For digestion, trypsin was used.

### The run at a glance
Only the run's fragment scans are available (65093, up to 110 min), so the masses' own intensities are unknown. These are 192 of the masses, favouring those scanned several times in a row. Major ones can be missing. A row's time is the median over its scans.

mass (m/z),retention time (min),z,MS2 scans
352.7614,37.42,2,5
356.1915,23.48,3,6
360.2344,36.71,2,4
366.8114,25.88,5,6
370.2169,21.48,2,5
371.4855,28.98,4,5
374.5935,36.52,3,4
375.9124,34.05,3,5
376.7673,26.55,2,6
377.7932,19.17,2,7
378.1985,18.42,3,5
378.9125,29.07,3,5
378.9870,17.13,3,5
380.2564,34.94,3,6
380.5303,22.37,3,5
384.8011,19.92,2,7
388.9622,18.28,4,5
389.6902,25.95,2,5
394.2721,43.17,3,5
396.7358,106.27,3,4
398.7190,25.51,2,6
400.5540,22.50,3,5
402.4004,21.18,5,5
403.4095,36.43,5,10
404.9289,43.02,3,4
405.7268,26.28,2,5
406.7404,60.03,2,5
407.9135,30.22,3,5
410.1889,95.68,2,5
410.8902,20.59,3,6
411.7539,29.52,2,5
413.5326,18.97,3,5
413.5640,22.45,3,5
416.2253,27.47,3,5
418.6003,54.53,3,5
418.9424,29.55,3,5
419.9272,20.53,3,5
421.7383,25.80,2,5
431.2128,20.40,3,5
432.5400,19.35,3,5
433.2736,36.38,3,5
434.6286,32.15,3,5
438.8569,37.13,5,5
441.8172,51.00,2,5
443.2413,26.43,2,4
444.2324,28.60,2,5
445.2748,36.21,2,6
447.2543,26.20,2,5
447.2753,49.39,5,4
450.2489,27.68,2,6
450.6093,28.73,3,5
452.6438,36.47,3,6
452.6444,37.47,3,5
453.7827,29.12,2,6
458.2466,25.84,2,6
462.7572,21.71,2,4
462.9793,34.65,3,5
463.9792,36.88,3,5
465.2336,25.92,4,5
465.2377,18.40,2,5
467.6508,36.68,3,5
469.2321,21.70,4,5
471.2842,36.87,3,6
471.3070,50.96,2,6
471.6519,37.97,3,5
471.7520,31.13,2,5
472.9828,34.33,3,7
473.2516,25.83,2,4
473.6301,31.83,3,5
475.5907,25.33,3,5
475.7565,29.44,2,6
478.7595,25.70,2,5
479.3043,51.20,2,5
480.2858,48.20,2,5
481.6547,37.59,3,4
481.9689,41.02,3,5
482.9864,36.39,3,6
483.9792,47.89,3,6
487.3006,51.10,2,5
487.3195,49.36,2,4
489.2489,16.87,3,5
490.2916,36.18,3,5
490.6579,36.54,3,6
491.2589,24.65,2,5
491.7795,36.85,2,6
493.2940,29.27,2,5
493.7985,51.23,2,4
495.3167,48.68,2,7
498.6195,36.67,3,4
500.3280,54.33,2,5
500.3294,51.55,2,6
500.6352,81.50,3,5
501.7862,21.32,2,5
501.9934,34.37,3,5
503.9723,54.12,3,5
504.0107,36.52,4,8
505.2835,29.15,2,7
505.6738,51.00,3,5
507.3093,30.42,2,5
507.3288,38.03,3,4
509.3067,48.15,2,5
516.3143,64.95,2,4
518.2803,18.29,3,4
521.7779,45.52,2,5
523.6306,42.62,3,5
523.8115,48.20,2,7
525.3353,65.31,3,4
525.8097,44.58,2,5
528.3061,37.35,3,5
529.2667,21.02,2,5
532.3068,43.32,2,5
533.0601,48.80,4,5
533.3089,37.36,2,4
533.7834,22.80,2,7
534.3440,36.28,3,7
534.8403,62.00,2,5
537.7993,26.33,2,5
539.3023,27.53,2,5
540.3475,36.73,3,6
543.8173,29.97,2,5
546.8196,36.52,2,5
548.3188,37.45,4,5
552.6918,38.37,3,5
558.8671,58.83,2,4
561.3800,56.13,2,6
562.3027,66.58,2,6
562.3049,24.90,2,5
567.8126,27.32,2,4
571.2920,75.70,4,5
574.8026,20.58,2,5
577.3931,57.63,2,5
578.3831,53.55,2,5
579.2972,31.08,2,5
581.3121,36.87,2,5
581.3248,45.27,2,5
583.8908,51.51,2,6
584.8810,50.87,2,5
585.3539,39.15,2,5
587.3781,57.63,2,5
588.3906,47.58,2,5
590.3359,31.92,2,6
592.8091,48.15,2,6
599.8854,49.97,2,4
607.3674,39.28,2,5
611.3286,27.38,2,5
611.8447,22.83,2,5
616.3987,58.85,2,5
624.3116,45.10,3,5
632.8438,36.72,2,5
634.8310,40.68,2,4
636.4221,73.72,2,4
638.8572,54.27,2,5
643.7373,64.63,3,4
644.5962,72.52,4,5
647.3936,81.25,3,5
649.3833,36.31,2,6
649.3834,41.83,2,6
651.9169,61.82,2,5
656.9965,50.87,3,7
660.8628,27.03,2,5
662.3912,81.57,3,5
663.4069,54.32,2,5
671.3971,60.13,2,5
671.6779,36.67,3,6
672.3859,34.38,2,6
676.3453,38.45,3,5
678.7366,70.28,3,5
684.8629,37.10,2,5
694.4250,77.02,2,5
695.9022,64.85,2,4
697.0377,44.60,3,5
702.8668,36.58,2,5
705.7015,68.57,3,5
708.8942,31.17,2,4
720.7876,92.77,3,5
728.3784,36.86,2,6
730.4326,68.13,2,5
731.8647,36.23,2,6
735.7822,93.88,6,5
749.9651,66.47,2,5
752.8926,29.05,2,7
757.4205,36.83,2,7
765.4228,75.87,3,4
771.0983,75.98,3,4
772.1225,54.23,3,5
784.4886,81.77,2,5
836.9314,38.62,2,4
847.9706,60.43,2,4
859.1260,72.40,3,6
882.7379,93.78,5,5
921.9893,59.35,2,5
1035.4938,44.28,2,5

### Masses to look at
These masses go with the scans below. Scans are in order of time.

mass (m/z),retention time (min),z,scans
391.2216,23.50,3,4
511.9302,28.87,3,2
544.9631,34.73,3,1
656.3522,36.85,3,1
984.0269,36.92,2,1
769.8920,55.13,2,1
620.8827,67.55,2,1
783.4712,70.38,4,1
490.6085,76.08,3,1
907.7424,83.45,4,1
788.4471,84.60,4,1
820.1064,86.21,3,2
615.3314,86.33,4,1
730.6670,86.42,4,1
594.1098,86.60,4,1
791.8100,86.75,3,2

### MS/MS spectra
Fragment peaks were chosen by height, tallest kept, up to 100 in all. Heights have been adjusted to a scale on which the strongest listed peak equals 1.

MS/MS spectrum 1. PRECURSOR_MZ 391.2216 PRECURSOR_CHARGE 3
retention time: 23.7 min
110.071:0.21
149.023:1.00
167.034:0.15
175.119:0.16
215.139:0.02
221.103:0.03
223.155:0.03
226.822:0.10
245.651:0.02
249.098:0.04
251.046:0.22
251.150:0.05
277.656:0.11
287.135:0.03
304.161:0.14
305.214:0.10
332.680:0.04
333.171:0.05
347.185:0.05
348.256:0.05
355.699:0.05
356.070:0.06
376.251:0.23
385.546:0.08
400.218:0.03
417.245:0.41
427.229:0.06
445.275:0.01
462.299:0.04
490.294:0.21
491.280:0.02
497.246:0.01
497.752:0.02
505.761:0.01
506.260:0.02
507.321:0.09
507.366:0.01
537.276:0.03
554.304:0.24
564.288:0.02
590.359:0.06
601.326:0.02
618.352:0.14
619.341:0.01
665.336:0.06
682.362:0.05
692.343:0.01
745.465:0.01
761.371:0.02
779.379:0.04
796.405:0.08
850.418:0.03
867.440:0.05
Plausible peptides:
1. (+304.21)-ANQHLER: 0.99
Fragment ions: [(417.245, "y3+"), (554.304, "y4+"), (376.251, "b1+"), (110.071, "imm. H"), (490.294, "b2+"), (175.119, "y1+"), (304.161, "y2+"), (618.352, "b3+"), (277.656, "y4++"), (305.214, "cleaved tag"), (796.405, "y6+"), (385.546, "prec-NH3+++"), (665.336, "y5-NH3+"), (590.359, "a3+"), (333.171, "y5-NH3++"), (682.362, "y5+"), (348.256, "a1+"), (251.150, "int. HL"), (462.299, "a2+"), (779.379, "y6-NH3+"), (332.680, "y5-H2O++"), (223.155, "int. HL-CO"), (287.135, "y2-NH3+"), (537.276, "y4-NH3+"), (400.218, "y3-NH3+"), (601.326, "b3-NH3+")]

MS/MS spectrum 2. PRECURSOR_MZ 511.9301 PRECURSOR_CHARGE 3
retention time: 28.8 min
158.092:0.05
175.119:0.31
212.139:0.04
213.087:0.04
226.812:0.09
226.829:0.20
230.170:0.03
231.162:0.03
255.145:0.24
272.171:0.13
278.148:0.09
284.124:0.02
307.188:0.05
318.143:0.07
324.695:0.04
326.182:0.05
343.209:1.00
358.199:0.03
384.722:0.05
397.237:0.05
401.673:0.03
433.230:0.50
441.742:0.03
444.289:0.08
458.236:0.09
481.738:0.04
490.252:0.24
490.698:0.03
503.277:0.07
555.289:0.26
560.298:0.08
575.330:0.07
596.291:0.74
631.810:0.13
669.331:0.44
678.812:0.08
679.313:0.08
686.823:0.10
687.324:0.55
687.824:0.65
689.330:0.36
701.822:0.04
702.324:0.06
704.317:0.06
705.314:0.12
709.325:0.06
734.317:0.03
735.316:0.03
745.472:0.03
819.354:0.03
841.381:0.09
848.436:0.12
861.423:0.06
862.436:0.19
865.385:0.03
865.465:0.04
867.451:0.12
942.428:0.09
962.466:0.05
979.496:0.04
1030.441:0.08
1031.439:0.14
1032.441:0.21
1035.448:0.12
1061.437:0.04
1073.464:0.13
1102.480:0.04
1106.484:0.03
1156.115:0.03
Plausible peptides:
1. (+304.21)-RMTGDNPDAPR: 0.99
Fragment ions: [(343.209, "y3+"), (596.291, "b8++"), (433.230, "b5++"), (669.331, "y6+"), (175.119, "y1+"), (555.289, "y5+"), (490.252, "b6++"), (255.145, "y2-NH3+"), (1073.464, "y10+"), (272.171, "y2+"), (631.810, "b9++"), (942.428, "y9+"), (278.148, "y5++"), (458.236, "y4+"), (841.381, "y8+"), (575.330, "b2-NH3+"), (158.092, "y1-NH3+"), (326.182, "y3-NH3+"), (962.466, "b6-NH3+"), (213.087, "int. PD"), (481.738, "b6-NH3++"), (979.496, "b6+"), (231.162, "b1++"), (284.124, "int. PDA")]

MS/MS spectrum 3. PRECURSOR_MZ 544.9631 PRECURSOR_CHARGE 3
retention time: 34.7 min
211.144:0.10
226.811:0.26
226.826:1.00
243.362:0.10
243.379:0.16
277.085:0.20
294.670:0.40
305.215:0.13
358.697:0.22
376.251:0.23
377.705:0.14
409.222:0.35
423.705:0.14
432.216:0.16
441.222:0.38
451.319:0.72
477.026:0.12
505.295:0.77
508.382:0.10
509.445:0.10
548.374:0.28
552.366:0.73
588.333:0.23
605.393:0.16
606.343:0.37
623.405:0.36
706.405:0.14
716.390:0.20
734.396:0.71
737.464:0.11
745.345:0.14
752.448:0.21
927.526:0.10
Plausible peptides:
1. (+304.21)-AETQM(+15.99)EATK(+304.21): 0.99
Fragment ions: [(505.295, "b2+"), (552.366, "y2+"), (451.319, "y1+"), (734.396, "b4+"), (606.343, "b3+"), (623.405, "y3+"), (376.251, "b1+"), (588.333, "b3-H2O+"), (752.448, "y4+"), (716.390, "b4-H2O+"), (277.085, "int. M(+15.99)E"), (605.393, "y3-H2O+"), (706.405, "a4+"), (305.215, "cleaved tag")]

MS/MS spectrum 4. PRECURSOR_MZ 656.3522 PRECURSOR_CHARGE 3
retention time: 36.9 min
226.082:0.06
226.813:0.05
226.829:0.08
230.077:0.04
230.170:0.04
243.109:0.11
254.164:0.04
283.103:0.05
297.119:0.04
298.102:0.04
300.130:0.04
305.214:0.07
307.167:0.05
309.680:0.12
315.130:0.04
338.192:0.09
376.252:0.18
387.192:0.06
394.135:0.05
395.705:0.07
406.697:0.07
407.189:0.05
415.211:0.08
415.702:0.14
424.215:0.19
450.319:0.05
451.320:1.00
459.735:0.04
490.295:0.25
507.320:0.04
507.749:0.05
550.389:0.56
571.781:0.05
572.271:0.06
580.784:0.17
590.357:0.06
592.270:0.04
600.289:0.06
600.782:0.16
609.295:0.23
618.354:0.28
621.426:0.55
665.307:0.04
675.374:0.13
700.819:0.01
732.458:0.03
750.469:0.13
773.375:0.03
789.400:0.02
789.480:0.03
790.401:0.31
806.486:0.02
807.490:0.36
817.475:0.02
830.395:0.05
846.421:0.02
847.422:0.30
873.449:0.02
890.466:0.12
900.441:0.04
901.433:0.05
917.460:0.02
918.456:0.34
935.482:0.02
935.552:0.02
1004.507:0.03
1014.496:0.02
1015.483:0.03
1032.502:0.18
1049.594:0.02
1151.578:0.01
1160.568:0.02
Plausible peptides:
1. (+304.21)-ANQGDGANQGEAVK(+304.21): 0.99
Fragment ions: [(451.320, "y1+"), (550.389, "y2+"), (621.426, "y3+"), (807.490, "y5+"), (918.456, "b7+"), (790.401, "b5+"), (847.422, "b6+"), (618.354, "b3+"), (490.295, "b2+"), (1032.502, "b8+"), (376.252, "b1+"), (675.374, "b4+"), (750.469, "y4+"), (890.466, "a7+"), (243.109, "int. NQ"), (305.214, "cleaved tag"), (590.357, "a3+"), (901.433, "b7-NH3+"), (830.395, "b6-NH3+"), (315.130, "int. QGE"), (300.130, "int. NQG"), (230.077, "int. GDG"), (297.119, "int. QGE-H2O"), (773.375, "b5-NH3+"), (789.480, "y5-H2O+"), (732.458, "y4-H2O+"), (1004.507, "a8+"), (1015.483, "b8-NH3+"), (935.552, "y6+"), (1014.496, "b8-H2O+"), (1160.568, "b9+"), (1049.594, "y7+")]

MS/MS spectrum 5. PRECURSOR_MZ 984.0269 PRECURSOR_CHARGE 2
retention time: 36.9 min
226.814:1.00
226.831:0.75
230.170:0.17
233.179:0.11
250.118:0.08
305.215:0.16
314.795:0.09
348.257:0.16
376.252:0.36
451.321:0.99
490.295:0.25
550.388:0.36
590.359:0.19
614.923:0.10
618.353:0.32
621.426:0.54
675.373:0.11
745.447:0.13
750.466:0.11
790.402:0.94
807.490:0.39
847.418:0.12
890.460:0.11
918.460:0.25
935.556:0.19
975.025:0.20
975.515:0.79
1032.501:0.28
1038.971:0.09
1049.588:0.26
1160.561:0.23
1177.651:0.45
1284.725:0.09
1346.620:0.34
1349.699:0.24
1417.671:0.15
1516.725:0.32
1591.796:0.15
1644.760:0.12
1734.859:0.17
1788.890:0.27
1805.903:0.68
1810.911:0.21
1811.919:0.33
Same neutral mass as scan 4, at another charge and at about the same time. Shared peaks include scan 4's b9+, y1+, y2+, y3+, y4+, y5+, y6+ and y7+.
Plausible peptides:
1. (+304.21)-ANQGDGANQGEAVK(+304.21): 0.99
Fragment ions: [(451.321, "y1+"), (790.402, "b5+"), (975.515, "prec-NH3++"), (621.426, "y3+"), (1177.651, "y9+"), (807.490, "y5+"), (550.388, "y2+"), (376.252, "b1+"), (1346.620, "b11+"), (618.353, "b3+"), (1516.725, "b13+"), (1032.501, "b8+"), (1049.588, "y7+"), (918.460, "b7+"), (490.295, "b2+"), (1349.699, "y11+"), (1160.561, "b9+"), (975.025, "prec-H2O++"), (935.556, "y6+"), (590.359, "a3+"), (348.257, "a1+"), (305.215, "cleaved tag"), (1591.796, "y13+"), (1417.671, "b12+"), (847.418, "b6+"), (675.373, "b4+"), (890.460, "a7+"), (750.466, "y4+")]

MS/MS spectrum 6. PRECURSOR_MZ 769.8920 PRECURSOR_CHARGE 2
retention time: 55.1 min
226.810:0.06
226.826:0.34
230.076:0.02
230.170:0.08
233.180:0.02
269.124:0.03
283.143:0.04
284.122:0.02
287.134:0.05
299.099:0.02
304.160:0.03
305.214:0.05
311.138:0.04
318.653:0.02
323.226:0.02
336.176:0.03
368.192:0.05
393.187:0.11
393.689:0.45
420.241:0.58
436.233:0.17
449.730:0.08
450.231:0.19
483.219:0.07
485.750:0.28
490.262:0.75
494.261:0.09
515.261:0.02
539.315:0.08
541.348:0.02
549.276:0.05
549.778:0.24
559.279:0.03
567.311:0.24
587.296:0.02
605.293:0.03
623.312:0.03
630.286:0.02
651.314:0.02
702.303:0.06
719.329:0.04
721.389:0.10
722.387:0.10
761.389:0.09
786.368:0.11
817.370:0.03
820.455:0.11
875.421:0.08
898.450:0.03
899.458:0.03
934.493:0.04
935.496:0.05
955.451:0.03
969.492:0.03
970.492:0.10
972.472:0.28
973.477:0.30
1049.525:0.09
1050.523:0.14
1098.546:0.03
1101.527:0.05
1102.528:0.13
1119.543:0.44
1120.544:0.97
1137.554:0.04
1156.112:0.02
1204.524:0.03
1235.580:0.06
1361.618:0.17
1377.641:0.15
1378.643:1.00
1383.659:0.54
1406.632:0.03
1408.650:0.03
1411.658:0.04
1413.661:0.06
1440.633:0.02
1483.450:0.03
Plausible peptides:
1. (+304.21)-DFPGVNDSVER: 0.99
Fragment ions: [(490.262, "y4+"), (420.241, "b1+"), (1119.543, "y10+"), (973.477, "y9+ M+1"), (972.472, "y9+"), (567.311, "b2+"), (1102.528, "y10-NH3+"), (820.455, "b5+"), (721.389, "b4+"), (1049.525, "b7+"), (761.389, "prec-NH3++"), (539.315, "a2+"), (875.421, "y8+"), (483.219, "int. PGVND"), (702.303, "y6-NH3+"), (287.134, "y2-NH3+"), (368.192, "int. PGVN"), (1101.527, "y10-H2O+"), (305.214, "cleaved tag"), (935.496, "b6+ M+1"), (719.329, "y6+"), (934.493, "b6+"), (304.160, "y2+"), (955.451, "y9-NH3+"), (605.293, "y5+")]
Apparently also in the isolation window: (+304.21)-NHDDIAQFYN, charge 2, m/z 770.87; its peaks: b4+ 786.368, b5+ 899.458, b6+ 970.492, b7+ 1098.546

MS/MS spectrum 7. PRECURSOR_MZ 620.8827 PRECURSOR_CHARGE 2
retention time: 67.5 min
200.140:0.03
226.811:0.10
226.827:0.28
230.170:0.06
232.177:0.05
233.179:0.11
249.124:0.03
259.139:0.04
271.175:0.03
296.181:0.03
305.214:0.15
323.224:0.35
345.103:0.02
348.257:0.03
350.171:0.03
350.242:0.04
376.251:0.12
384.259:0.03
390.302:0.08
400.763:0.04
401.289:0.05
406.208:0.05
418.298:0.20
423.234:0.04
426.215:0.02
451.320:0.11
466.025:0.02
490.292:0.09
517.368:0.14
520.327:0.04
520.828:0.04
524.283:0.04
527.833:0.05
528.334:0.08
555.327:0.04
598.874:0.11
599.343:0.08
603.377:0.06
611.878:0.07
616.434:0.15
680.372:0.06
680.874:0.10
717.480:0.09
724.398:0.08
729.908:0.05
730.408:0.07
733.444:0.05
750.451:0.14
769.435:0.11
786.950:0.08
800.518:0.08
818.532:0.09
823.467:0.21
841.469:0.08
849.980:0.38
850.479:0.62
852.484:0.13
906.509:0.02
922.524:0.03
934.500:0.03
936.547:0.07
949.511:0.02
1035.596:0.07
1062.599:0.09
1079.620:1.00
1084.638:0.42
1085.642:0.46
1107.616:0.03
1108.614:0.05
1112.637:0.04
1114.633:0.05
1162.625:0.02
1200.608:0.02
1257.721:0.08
Plausible peptides:
1. (+304.21)-IVVTTFTR: 0.99
Fragment ions: [(823.467, "y7+"), (418.298, "b1+"), (305.214, "cleaved tag"), (616.434, "b3+"), (517.368, "b2+"), (818.532, "b5+"), (717.480, "b4+"), (800.518, "b5-H2O+"), (390.302, "a1+"), (724.398, "y6+"), (611.878, "prec-H2O++"), (406.208, "y3-NH3+"), (423.234, "y3+"), (524.283, "y4+"), (259.139, "y2-NH3+")]

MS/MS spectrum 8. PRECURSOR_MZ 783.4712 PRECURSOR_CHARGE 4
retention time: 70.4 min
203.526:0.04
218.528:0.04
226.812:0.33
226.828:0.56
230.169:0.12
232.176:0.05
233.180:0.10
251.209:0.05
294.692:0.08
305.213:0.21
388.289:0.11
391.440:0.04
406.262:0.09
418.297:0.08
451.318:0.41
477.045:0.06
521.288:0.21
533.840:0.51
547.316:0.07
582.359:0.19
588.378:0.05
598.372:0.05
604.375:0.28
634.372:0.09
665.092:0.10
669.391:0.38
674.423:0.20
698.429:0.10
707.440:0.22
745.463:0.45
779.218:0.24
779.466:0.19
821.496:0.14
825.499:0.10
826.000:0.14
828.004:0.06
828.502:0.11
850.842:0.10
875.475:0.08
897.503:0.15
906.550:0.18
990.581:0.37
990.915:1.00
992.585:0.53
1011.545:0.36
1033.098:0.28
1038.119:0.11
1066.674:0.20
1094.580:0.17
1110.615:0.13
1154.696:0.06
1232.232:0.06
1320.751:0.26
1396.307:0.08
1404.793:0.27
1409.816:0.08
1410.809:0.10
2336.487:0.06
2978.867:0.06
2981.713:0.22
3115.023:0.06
Plausible peptides:
1. (+304.21)-TDLK(+304.21)PNTK(+304.21)PLVNIDSMK(+304.21): 0.99
Fragment ions: [(533.840, "b4++"), (745.463, "b12+++"), (451.318, "y1+"), (669.391, "y3+"), (1011.545, "y6+"), (1033.098, "y13++"), (604.375, "b8+++"), (1320.751, "y9+"), (779.218, "prec-NH3++++"), (707.440, "b11+++"), (305.213, "cleaved tag"), (521.288, "b2+"), (674.423, "b10+++"), (1066.674, "b4+"), (779.466, "prec-NH3++++ M+1"), (582.359, "y2+"), (897.503, "y5+"), (821.496, "b14+++"), (1110.615, "y7+"), (406.262, "b1+"), (634.372, "b3+")]

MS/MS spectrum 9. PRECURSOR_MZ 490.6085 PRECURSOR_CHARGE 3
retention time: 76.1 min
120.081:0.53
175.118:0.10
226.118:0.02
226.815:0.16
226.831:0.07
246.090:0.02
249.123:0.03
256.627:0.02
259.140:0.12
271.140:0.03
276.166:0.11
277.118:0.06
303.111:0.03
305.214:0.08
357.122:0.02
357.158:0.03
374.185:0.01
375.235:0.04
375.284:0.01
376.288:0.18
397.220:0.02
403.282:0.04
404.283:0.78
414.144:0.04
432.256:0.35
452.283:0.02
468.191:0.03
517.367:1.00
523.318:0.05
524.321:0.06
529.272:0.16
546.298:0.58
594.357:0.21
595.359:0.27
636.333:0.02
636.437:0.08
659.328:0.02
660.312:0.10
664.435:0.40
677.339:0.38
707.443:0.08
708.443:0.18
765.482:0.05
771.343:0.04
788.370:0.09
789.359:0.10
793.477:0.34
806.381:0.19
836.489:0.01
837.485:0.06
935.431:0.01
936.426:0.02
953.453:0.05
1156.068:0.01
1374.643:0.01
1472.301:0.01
Plausible peptides:
1. (+304.21)-VLFEMNGVTR: 0.99
Fragment ions: [(517.367, "b2+"), (404.283, "b1+"), (546.298, "y5+"), (120.081, "imm. F"), (664.435, "b3+"), (677.339, "y6+"), (432.256, "y4+"), (793.477, "b4+"), (806.381, "y7+"), (376.288, "a1+"), (529.272, "y5-NH3+"), (259.140, "y2-NH3+"), (276.166, "y2+"), (789.359, "y7-NH3+"), (175.118, "y1+"), (660.312, "y6-NH3+"), (788.370, "y7-H2O+"), (305.214, "cleaved tag"), (636.437, "a3+"), (277.118, "int. FE"), (765.482, "a4+"), (953.453, "y8+"), (375.235, "y3+"), (303.111, "int. MNG"), (249.123, "int. FE-CO"), (271.140, "int. NGV"), (246.090, "int. MN"), (659.328, "y6-H2O+"), (936.426, "y8-NH3+"), (935.431, "y8-H2O+")]

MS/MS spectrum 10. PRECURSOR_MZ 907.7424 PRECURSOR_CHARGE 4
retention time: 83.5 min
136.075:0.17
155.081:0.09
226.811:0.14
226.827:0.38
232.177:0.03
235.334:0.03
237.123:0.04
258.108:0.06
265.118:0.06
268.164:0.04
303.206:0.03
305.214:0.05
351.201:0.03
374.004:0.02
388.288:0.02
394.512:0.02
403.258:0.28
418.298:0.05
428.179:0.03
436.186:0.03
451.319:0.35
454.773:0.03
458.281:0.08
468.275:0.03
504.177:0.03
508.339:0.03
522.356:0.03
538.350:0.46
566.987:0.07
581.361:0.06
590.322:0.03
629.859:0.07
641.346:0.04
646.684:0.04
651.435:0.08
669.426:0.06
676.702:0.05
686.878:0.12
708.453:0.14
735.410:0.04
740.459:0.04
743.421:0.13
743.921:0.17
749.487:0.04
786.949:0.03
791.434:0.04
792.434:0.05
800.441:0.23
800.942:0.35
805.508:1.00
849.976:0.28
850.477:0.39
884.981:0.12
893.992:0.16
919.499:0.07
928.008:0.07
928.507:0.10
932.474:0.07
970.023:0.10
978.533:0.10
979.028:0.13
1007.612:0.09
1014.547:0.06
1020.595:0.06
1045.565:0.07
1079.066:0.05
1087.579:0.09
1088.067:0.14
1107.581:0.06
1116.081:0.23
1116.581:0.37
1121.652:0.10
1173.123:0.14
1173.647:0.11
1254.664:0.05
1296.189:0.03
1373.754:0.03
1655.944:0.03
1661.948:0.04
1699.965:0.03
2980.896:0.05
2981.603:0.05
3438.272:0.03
Plausible peptides:
1. (+304.21)-YIVEVVNHNLNVSSTAEGLYTSQPGISK(+304.21): 0.99
Fragment ions: [(805.508, "y5+"), (538.350, "y2+"), (850.477, "b12++ M+1"), (1116.581, "b18++ M+1"), (800.942, "b11++ M+1"), (451.319, "y1+"), (403.258, "y5++"), (849.976, "b12++"), (800.441, "b11++"), (1116.081, "b18++"), (136.075, "imm. Y"), (743.921, "b10++ M+1"), (708.453, "y4+"), (743.421, "b10++"), (979.028, "b15-NH3++"), (686.878, "b9++"), (884.981, "b13-NH3++"), (1121.652, "b7+"), (978.533, "b15-H2O++"), (928.507, "b14-H2O++ M+1"), (1007.612, "b6+"), (155.081, "int. PG"), (1087.579, "b17++"), (651.435, "y3+"), (458.281, "y6-H2O++"), (928.008, "b14-H2O++"), (629.859, "b8++"), (265.118, "int. YT"), (258.108, "int. AEG"), (581.361, "b2+"), (1020.595, "y7+"), (792.434, "y12++"), (305.214, "cleaved tag"), (1079.066, "b17-NH3++"), (268.164, "int. PGI"), (791.434, "b11-H2O++"), (237.123, "int. YT-CO"), (468.275, "b1+")]

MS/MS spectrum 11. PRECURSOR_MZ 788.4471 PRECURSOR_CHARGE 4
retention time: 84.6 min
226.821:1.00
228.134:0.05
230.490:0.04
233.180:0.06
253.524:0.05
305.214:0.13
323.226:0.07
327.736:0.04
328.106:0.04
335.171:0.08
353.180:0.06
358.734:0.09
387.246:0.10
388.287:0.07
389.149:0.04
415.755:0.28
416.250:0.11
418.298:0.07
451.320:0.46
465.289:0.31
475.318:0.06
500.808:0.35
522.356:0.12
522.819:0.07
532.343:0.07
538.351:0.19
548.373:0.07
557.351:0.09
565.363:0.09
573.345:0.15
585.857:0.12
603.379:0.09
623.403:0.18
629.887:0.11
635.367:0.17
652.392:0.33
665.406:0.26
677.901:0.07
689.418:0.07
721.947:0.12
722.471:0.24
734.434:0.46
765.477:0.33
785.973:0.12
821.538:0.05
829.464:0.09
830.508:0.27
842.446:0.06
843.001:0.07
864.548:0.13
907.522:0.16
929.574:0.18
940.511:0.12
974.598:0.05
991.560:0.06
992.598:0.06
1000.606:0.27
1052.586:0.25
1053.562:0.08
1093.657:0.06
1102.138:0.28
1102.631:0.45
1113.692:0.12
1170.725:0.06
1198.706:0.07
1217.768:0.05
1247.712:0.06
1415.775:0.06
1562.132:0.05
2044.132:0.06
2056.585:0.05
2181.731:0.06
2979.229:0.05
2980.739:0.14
Plausible peptides:
1. (+304.21)-RIEEVLTLALQNEPSGM(+15.99)QVVTAK(+304.21): 0.98
Fragment ions: [(451.320, "y1+"), (665.406, "b9++"), (722.471, "y4+"), (623.403, "y3+"), (907.522, "b13++"), (573.345, "b7++"), (305.214, "cleaved tag"), (721.947, "b10++"), (785.973, "b11++"), (522.356, "y2+"), (629.887, "b8++"), (843.001, "b12++"), (522.819, "b6++"), (821.538, "y5+")]

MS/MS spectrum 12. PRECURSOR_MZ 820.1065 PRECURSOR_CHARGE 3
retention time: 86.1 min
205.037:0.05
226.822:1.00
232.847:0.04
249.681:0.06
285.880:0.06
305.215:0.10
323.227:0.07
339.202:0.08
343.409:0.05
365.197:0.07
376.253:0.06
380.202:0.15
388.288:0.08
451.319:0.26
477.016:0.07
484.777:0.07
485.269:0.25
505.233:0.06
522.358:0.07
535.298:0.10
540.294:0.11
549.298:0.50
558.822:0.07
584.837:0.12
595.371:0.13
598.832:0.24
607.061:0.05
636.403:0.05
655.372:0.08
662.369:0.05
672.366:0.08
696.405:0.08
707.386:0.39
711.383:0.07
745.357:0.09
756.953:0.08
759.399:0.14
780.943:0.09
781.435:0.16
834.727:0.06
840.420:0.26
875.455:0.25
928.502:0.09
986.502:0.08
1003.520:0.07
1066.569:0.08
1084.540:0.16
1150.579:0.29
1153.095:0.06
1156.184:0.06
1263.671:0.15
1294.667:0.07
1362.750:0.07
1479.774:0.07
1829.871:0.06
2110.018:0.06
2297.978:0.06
Plausible peptides:
1. (+304.21)-YWGEPFPIVHFADGSK(+304.21): 0.99
Fragment ions: [(840.420, "b4+"), (451.319, "y1+"), (781.435, "y5+"), (1084.540, "b6+"), (595.371, "y3+"), (305.215, "cleaved tag"), (928.502, "y6+"), (711.383, "b3+"), (1294.667, "b8+")]

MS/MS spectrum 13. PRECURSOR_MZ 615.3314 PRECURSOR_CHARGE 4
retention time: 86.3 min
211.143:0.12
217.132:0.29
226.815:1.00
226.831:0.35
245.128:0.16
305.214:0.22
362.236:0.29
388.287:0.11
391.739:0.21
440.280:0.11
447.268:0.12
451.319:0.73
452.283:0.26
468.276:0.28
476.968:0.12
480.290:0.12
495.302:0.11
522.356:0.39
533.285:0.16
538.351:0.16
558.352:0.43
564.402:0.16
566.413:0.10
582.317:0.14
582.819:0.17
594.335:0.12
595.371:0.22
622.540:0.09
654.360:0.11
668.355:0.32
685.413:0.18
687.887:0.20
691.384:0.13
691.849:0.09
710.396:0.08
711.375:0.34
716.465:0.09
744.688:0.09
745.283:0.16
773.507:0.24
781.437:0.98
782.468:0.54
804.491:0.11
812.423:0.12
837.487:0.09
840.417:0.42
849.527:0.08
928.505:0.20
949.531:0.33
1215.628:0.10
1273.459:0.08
Same neutral mass as scan 12, in a different charge state and at about the same time. The peaks in common include that scan's b3+, b4+, y1+, y3+, y5+ and y6+.
Plausible peptides:
1. (+304.21)-YWGEPFPIVHFADGSK(+304.21): 0.99
Fragment ions: [(781.437, "y5+"), (451.319, "y1+"), (840.417, "b4+"), (711.375, "b3+"), (468.276, "b1+"), (595.371, "y3+"), (305.214, "cleaved tag"), (687.887, "y10++"), (928.505, "y6+"), (582.819, "y8++"), (538.351, "y2+"), (533.285, "y7++"), (447.268, "int. PIVH"), (594.335, "int. PIVHF"), (812.423, "a4+"), (440.280, "a1+"), (654.360, "b2+"), (710.396, "y4+")]

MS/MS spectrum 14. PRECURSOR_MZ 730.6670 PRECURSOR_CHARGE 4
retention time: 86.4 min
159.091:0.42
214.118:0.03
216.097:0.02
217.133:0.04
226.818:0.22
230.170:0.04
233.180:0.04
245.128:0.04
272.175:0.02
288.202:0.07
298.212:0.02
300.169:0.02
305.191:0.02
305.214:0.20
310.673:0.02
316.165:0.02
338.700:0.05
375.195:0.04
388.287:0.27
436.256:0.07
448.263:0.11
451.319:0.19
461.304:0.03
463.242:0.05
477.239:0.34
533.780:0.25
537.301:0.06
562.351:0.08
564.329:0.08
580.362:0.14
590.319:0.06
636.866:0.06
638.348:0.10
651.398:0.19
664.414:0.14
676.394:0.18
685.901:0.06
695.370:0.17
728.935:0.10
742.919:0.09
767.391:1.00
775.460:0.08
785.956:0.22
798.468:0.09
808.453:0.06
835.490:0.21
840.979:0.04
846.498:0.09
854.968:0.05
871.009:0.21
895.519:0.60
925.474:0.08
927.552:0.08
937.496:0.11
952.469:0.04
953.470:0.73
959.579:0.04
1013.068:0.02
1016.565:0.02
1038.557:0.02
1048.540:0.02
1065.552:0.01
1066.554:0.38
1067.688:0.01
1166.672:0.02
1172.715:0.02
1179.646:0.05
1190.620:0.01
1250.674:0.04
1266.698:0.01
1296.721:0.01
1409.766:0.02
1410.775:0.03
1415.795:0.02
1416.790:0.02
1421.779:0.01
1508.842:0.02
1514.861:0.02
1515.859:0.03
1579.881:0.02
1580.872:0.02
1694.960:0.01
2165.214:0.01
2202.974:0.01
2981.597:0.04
Plausible peptides:
1. (+304.21)-MTTEWLIAVNEK(+304.21)PFAEK(+304.21): 0.99
Fragment ions: [(767.391, "b4+"), (953.470, "b5+"), (895.519, "y5+"), (159.091, "imm. W"), (1066.554, "b6+"), (785.956, "y8++"), (871.009, "y10++"), (835.490, "y9++"), (305.214, "cleaved tag"), (451.319, "y1+"), (651.398, "y3+"), (676.394, "int. NEK(+304.21)"), (664.414, "y6++"), (580.362, "y2+"), (448.263, "y5++"), (638.348, "b3+"), (728.935, "y7++"), (798.468, "y4+"), (925.474, "a5+"), (927.552, "y11++"), (562.351, "y2-H2O+"), (775.460, "int. VNEK(+304.21)"), (436.256, "b1+"), (537.301, "b2+"), (1179.646, "b7+"), (245.128, "int. PF"), (217.133, "int. PF-CO"), (1250.674, "b8+"), (214.118, "int. VN"), (316.165, "int. PFA"), (1013.068, "b12++"), (298.212, "int. LIA"), (1048.540, "b6-H2O+"), (300.169, "int. WL"), (272.175, "int. WL-CO"), (1038.557, "a6+")]

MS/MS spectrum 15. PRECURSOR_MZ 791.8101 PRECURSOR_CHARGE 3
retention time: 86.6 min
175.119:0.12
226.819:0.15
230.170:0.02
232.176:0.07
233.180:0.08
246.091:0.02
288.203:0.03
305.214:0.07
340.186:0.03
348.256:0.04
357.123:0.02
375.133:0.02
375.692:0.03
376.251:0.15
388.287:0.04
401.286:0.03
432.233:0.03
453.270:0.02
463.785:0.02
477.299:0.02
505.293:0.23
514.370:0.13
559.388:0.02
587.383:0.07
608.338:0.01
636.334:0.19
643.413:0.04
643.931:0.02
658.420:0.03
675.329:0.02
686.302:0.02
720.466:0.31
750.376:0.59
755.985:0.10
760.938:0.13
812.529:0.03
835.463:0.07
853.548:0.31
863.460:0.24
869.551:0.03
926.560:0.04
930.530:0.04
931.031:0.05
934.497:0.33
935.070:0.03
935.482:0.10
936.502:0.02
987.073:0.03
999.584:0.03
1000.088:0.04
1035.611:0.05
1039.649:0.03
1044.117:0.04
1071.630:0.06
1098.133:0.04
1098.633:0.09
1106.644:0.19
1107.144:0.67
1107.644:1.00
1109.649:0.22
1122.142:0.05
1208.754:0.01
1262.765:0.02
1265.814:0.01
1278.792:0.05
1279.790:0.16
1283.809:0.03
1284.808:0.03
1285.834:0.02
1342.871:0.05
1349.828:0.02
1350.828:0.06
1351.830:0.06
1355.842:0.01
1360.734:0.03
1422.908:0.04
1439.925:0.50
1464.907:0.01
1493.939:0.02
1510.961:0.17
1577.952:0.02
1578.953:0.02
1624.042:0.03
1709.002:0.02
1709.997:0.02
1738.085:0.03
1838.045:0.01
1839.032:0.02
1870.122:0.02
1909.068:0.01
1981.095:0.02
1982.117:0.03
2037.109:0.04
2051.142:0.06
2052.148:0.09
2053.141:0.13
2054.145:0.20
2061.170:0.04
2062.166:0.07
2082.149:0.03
Plausible peptides:
1. (+304.21)-AEMNIAPGK(+304.21)PLELLLR: 0.99
Fragment ions: [(750.376, "b4+"), (1439.925, "y10+"), (934.497, "b6+"), (853.548, "y7+"), (720.466, "y10++"), (863.460, "b5+"), (505.293, "b2+"), (636.334, "b3+"), (1510.961, "y11+"), (376.251, "b1+"), (514.370, "y4+"), (760.938, "b9++"), (175.119, "y1+"), (755.985, "y11++"), (305.214, "cleaved tag"), (587.383, "int. PGK(+304.21)"), (835.463, "a5+"), (1342.871, "y9+"), (931.031, "b12++ M+1"), (1000.088, "y15++ M+1"), (926.560, "y14-NH3++"), (348.256, "a1+"), (643.413, "y5+"), (930.530, "b12++"), (1422.908, "y10-NH3+"), (935.070, "y14++"), (658.420, "int. APGK(+304.21)"), (1738.085, "y13+"), (869.551, "y13++"), (999.584, "y15++"), (812.529, "y12++"), (1624.042, "y12+"), (288.203, "y2+"), (987.073, "b13++"), (340.186, "int. PLE"), (401.286, "y3+"), (453.270, "int. PLEL"), (246.091, "int. MN"), (477.299, "a2+"), (375.133, "int. EMN"), (357.123, "int. EMN-H2O"), (1493.939, "y11-NH3+"), (608.338, "a3+")]

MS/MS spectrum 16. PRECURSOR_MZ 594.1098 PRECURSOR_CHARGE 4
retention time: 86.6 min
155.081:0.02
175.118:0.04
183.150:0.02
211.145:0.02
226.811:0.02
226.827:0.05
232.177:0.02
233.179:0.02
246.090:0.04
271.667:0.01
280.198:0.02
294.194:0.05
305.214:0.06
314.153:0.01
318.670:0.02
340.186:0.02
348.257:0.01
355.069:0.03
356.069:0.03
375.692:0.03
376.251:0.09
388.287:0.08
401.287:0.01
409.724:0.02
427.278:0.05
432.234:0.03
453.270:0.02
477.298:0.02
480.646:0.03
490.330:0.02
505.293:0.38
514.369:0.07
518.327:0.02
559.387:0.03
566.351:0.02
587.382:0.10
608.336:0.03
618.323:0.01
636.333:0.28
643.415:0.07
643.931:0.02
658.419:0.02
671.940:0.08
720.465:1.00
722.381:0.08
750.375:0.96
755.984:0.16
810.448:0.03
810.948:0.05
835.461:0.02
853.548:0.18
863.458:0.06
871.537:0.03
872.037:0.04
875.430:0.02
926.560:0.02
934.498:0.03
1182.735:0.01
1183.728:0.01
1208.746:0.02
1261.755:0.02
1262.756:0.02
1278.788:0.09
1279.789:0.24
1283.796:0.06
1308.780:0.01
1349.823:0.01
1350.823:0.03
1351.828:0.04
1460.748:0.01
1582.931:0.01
Same neutral mass as scan 15, in a different charge state and at about the same time. The peaks in common include scan 15's b6+, y1+, y3+, y4+, y5+, y7+, y10++ and y11++.
Plausible peptides:
1. (+304.21)-AEMNIAPGK(+304.21)PLELLLR: 0.99
Fragment ions: [(720.465, "y10++"), (750.375, "b4+"), (505.293, "b2+"), (636.333, "b3+"), (853.548, "y7+"), (755.984, "y11++"), (587.382, "int. PGK(+304.21)"), (376.251, "b1+"), (671.940, "y9++"), (722.381, "a4+"), (643.415, "y5+"), (514.369, "y4+"), (863.458, "b5+"), (305.214, "cleaved tag"), (427.278, "y7++"), (175.118, "y1+"), (246.090, "int. MN"), (934.498, "b6+"), (480.646, "y10+++"), (608.336, "a3+"), (453.270, "int. PLEL"), (566.351, "int. PLELL"), (835.461, "a5+"), (340.186, "int. PLE"), (477.298, "a2+"), (926.560, "y14-NH3++"), (490.330, "int. GK(+304.21)"), (155.081, "int. PG"), (658.419, "int. APGK(+304.21)"), (183.150, "int. PL-CO"), (211.145, "int. PL"), (618.323, "b3-H2O+"), (401.287, "y3+"), (348.257, "a1+")]

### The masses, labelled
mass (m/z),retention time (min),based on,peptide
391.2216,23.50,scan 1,(+304.21)-ANQHLER
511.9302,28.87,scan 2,(+304.21)-RMTGDNPDAPR
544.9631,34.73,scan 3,(+304.21)-AETQM(+15.99)EATK(+304.21)
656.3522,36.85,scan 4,(+304.21)-ANQGDGANQGEAVK(+304.21)
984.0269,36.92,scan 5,(+304.21)-ANQGDGANQGEAVK(+304.21)
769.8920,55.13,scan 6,(+304.21)-DFPGVNDSVER
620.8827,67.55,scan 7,(+304.21)-IVVTTFTR
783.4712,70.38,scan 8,(+304.21)-TDLK(+304.21)PNTK(+304.21)PLVNIDSMK(+304.21)
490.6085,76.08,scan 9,(+304.21)-VLFEMNGVTR
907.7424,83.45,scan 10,(+304.21)-YIVEVVNHNLNVSSTAEGLYTSQPGISK(+304.21)
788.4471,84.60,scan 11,(+304.21)-RIEEVLTLALQNEPSGM(+15.99)QVVTAK(+304.21)
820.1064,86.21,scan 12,(+304.21)-YWGEPFPIVHFADGSK(+304.21)
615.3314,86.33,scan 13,(+304.21)-YWGEPFPIVHFADGSK(+304.21)
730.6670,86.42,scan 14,(+304.21)-MTTEWLIAVNEK(+304.21)PFAEK(+304.21)
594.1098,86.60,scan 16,(+304.21)-AEMNIAPGK(+304.21)PLELLLR
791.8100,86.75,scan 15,(+304.21)-AEMNIAPGK(+304.21)PLELLLR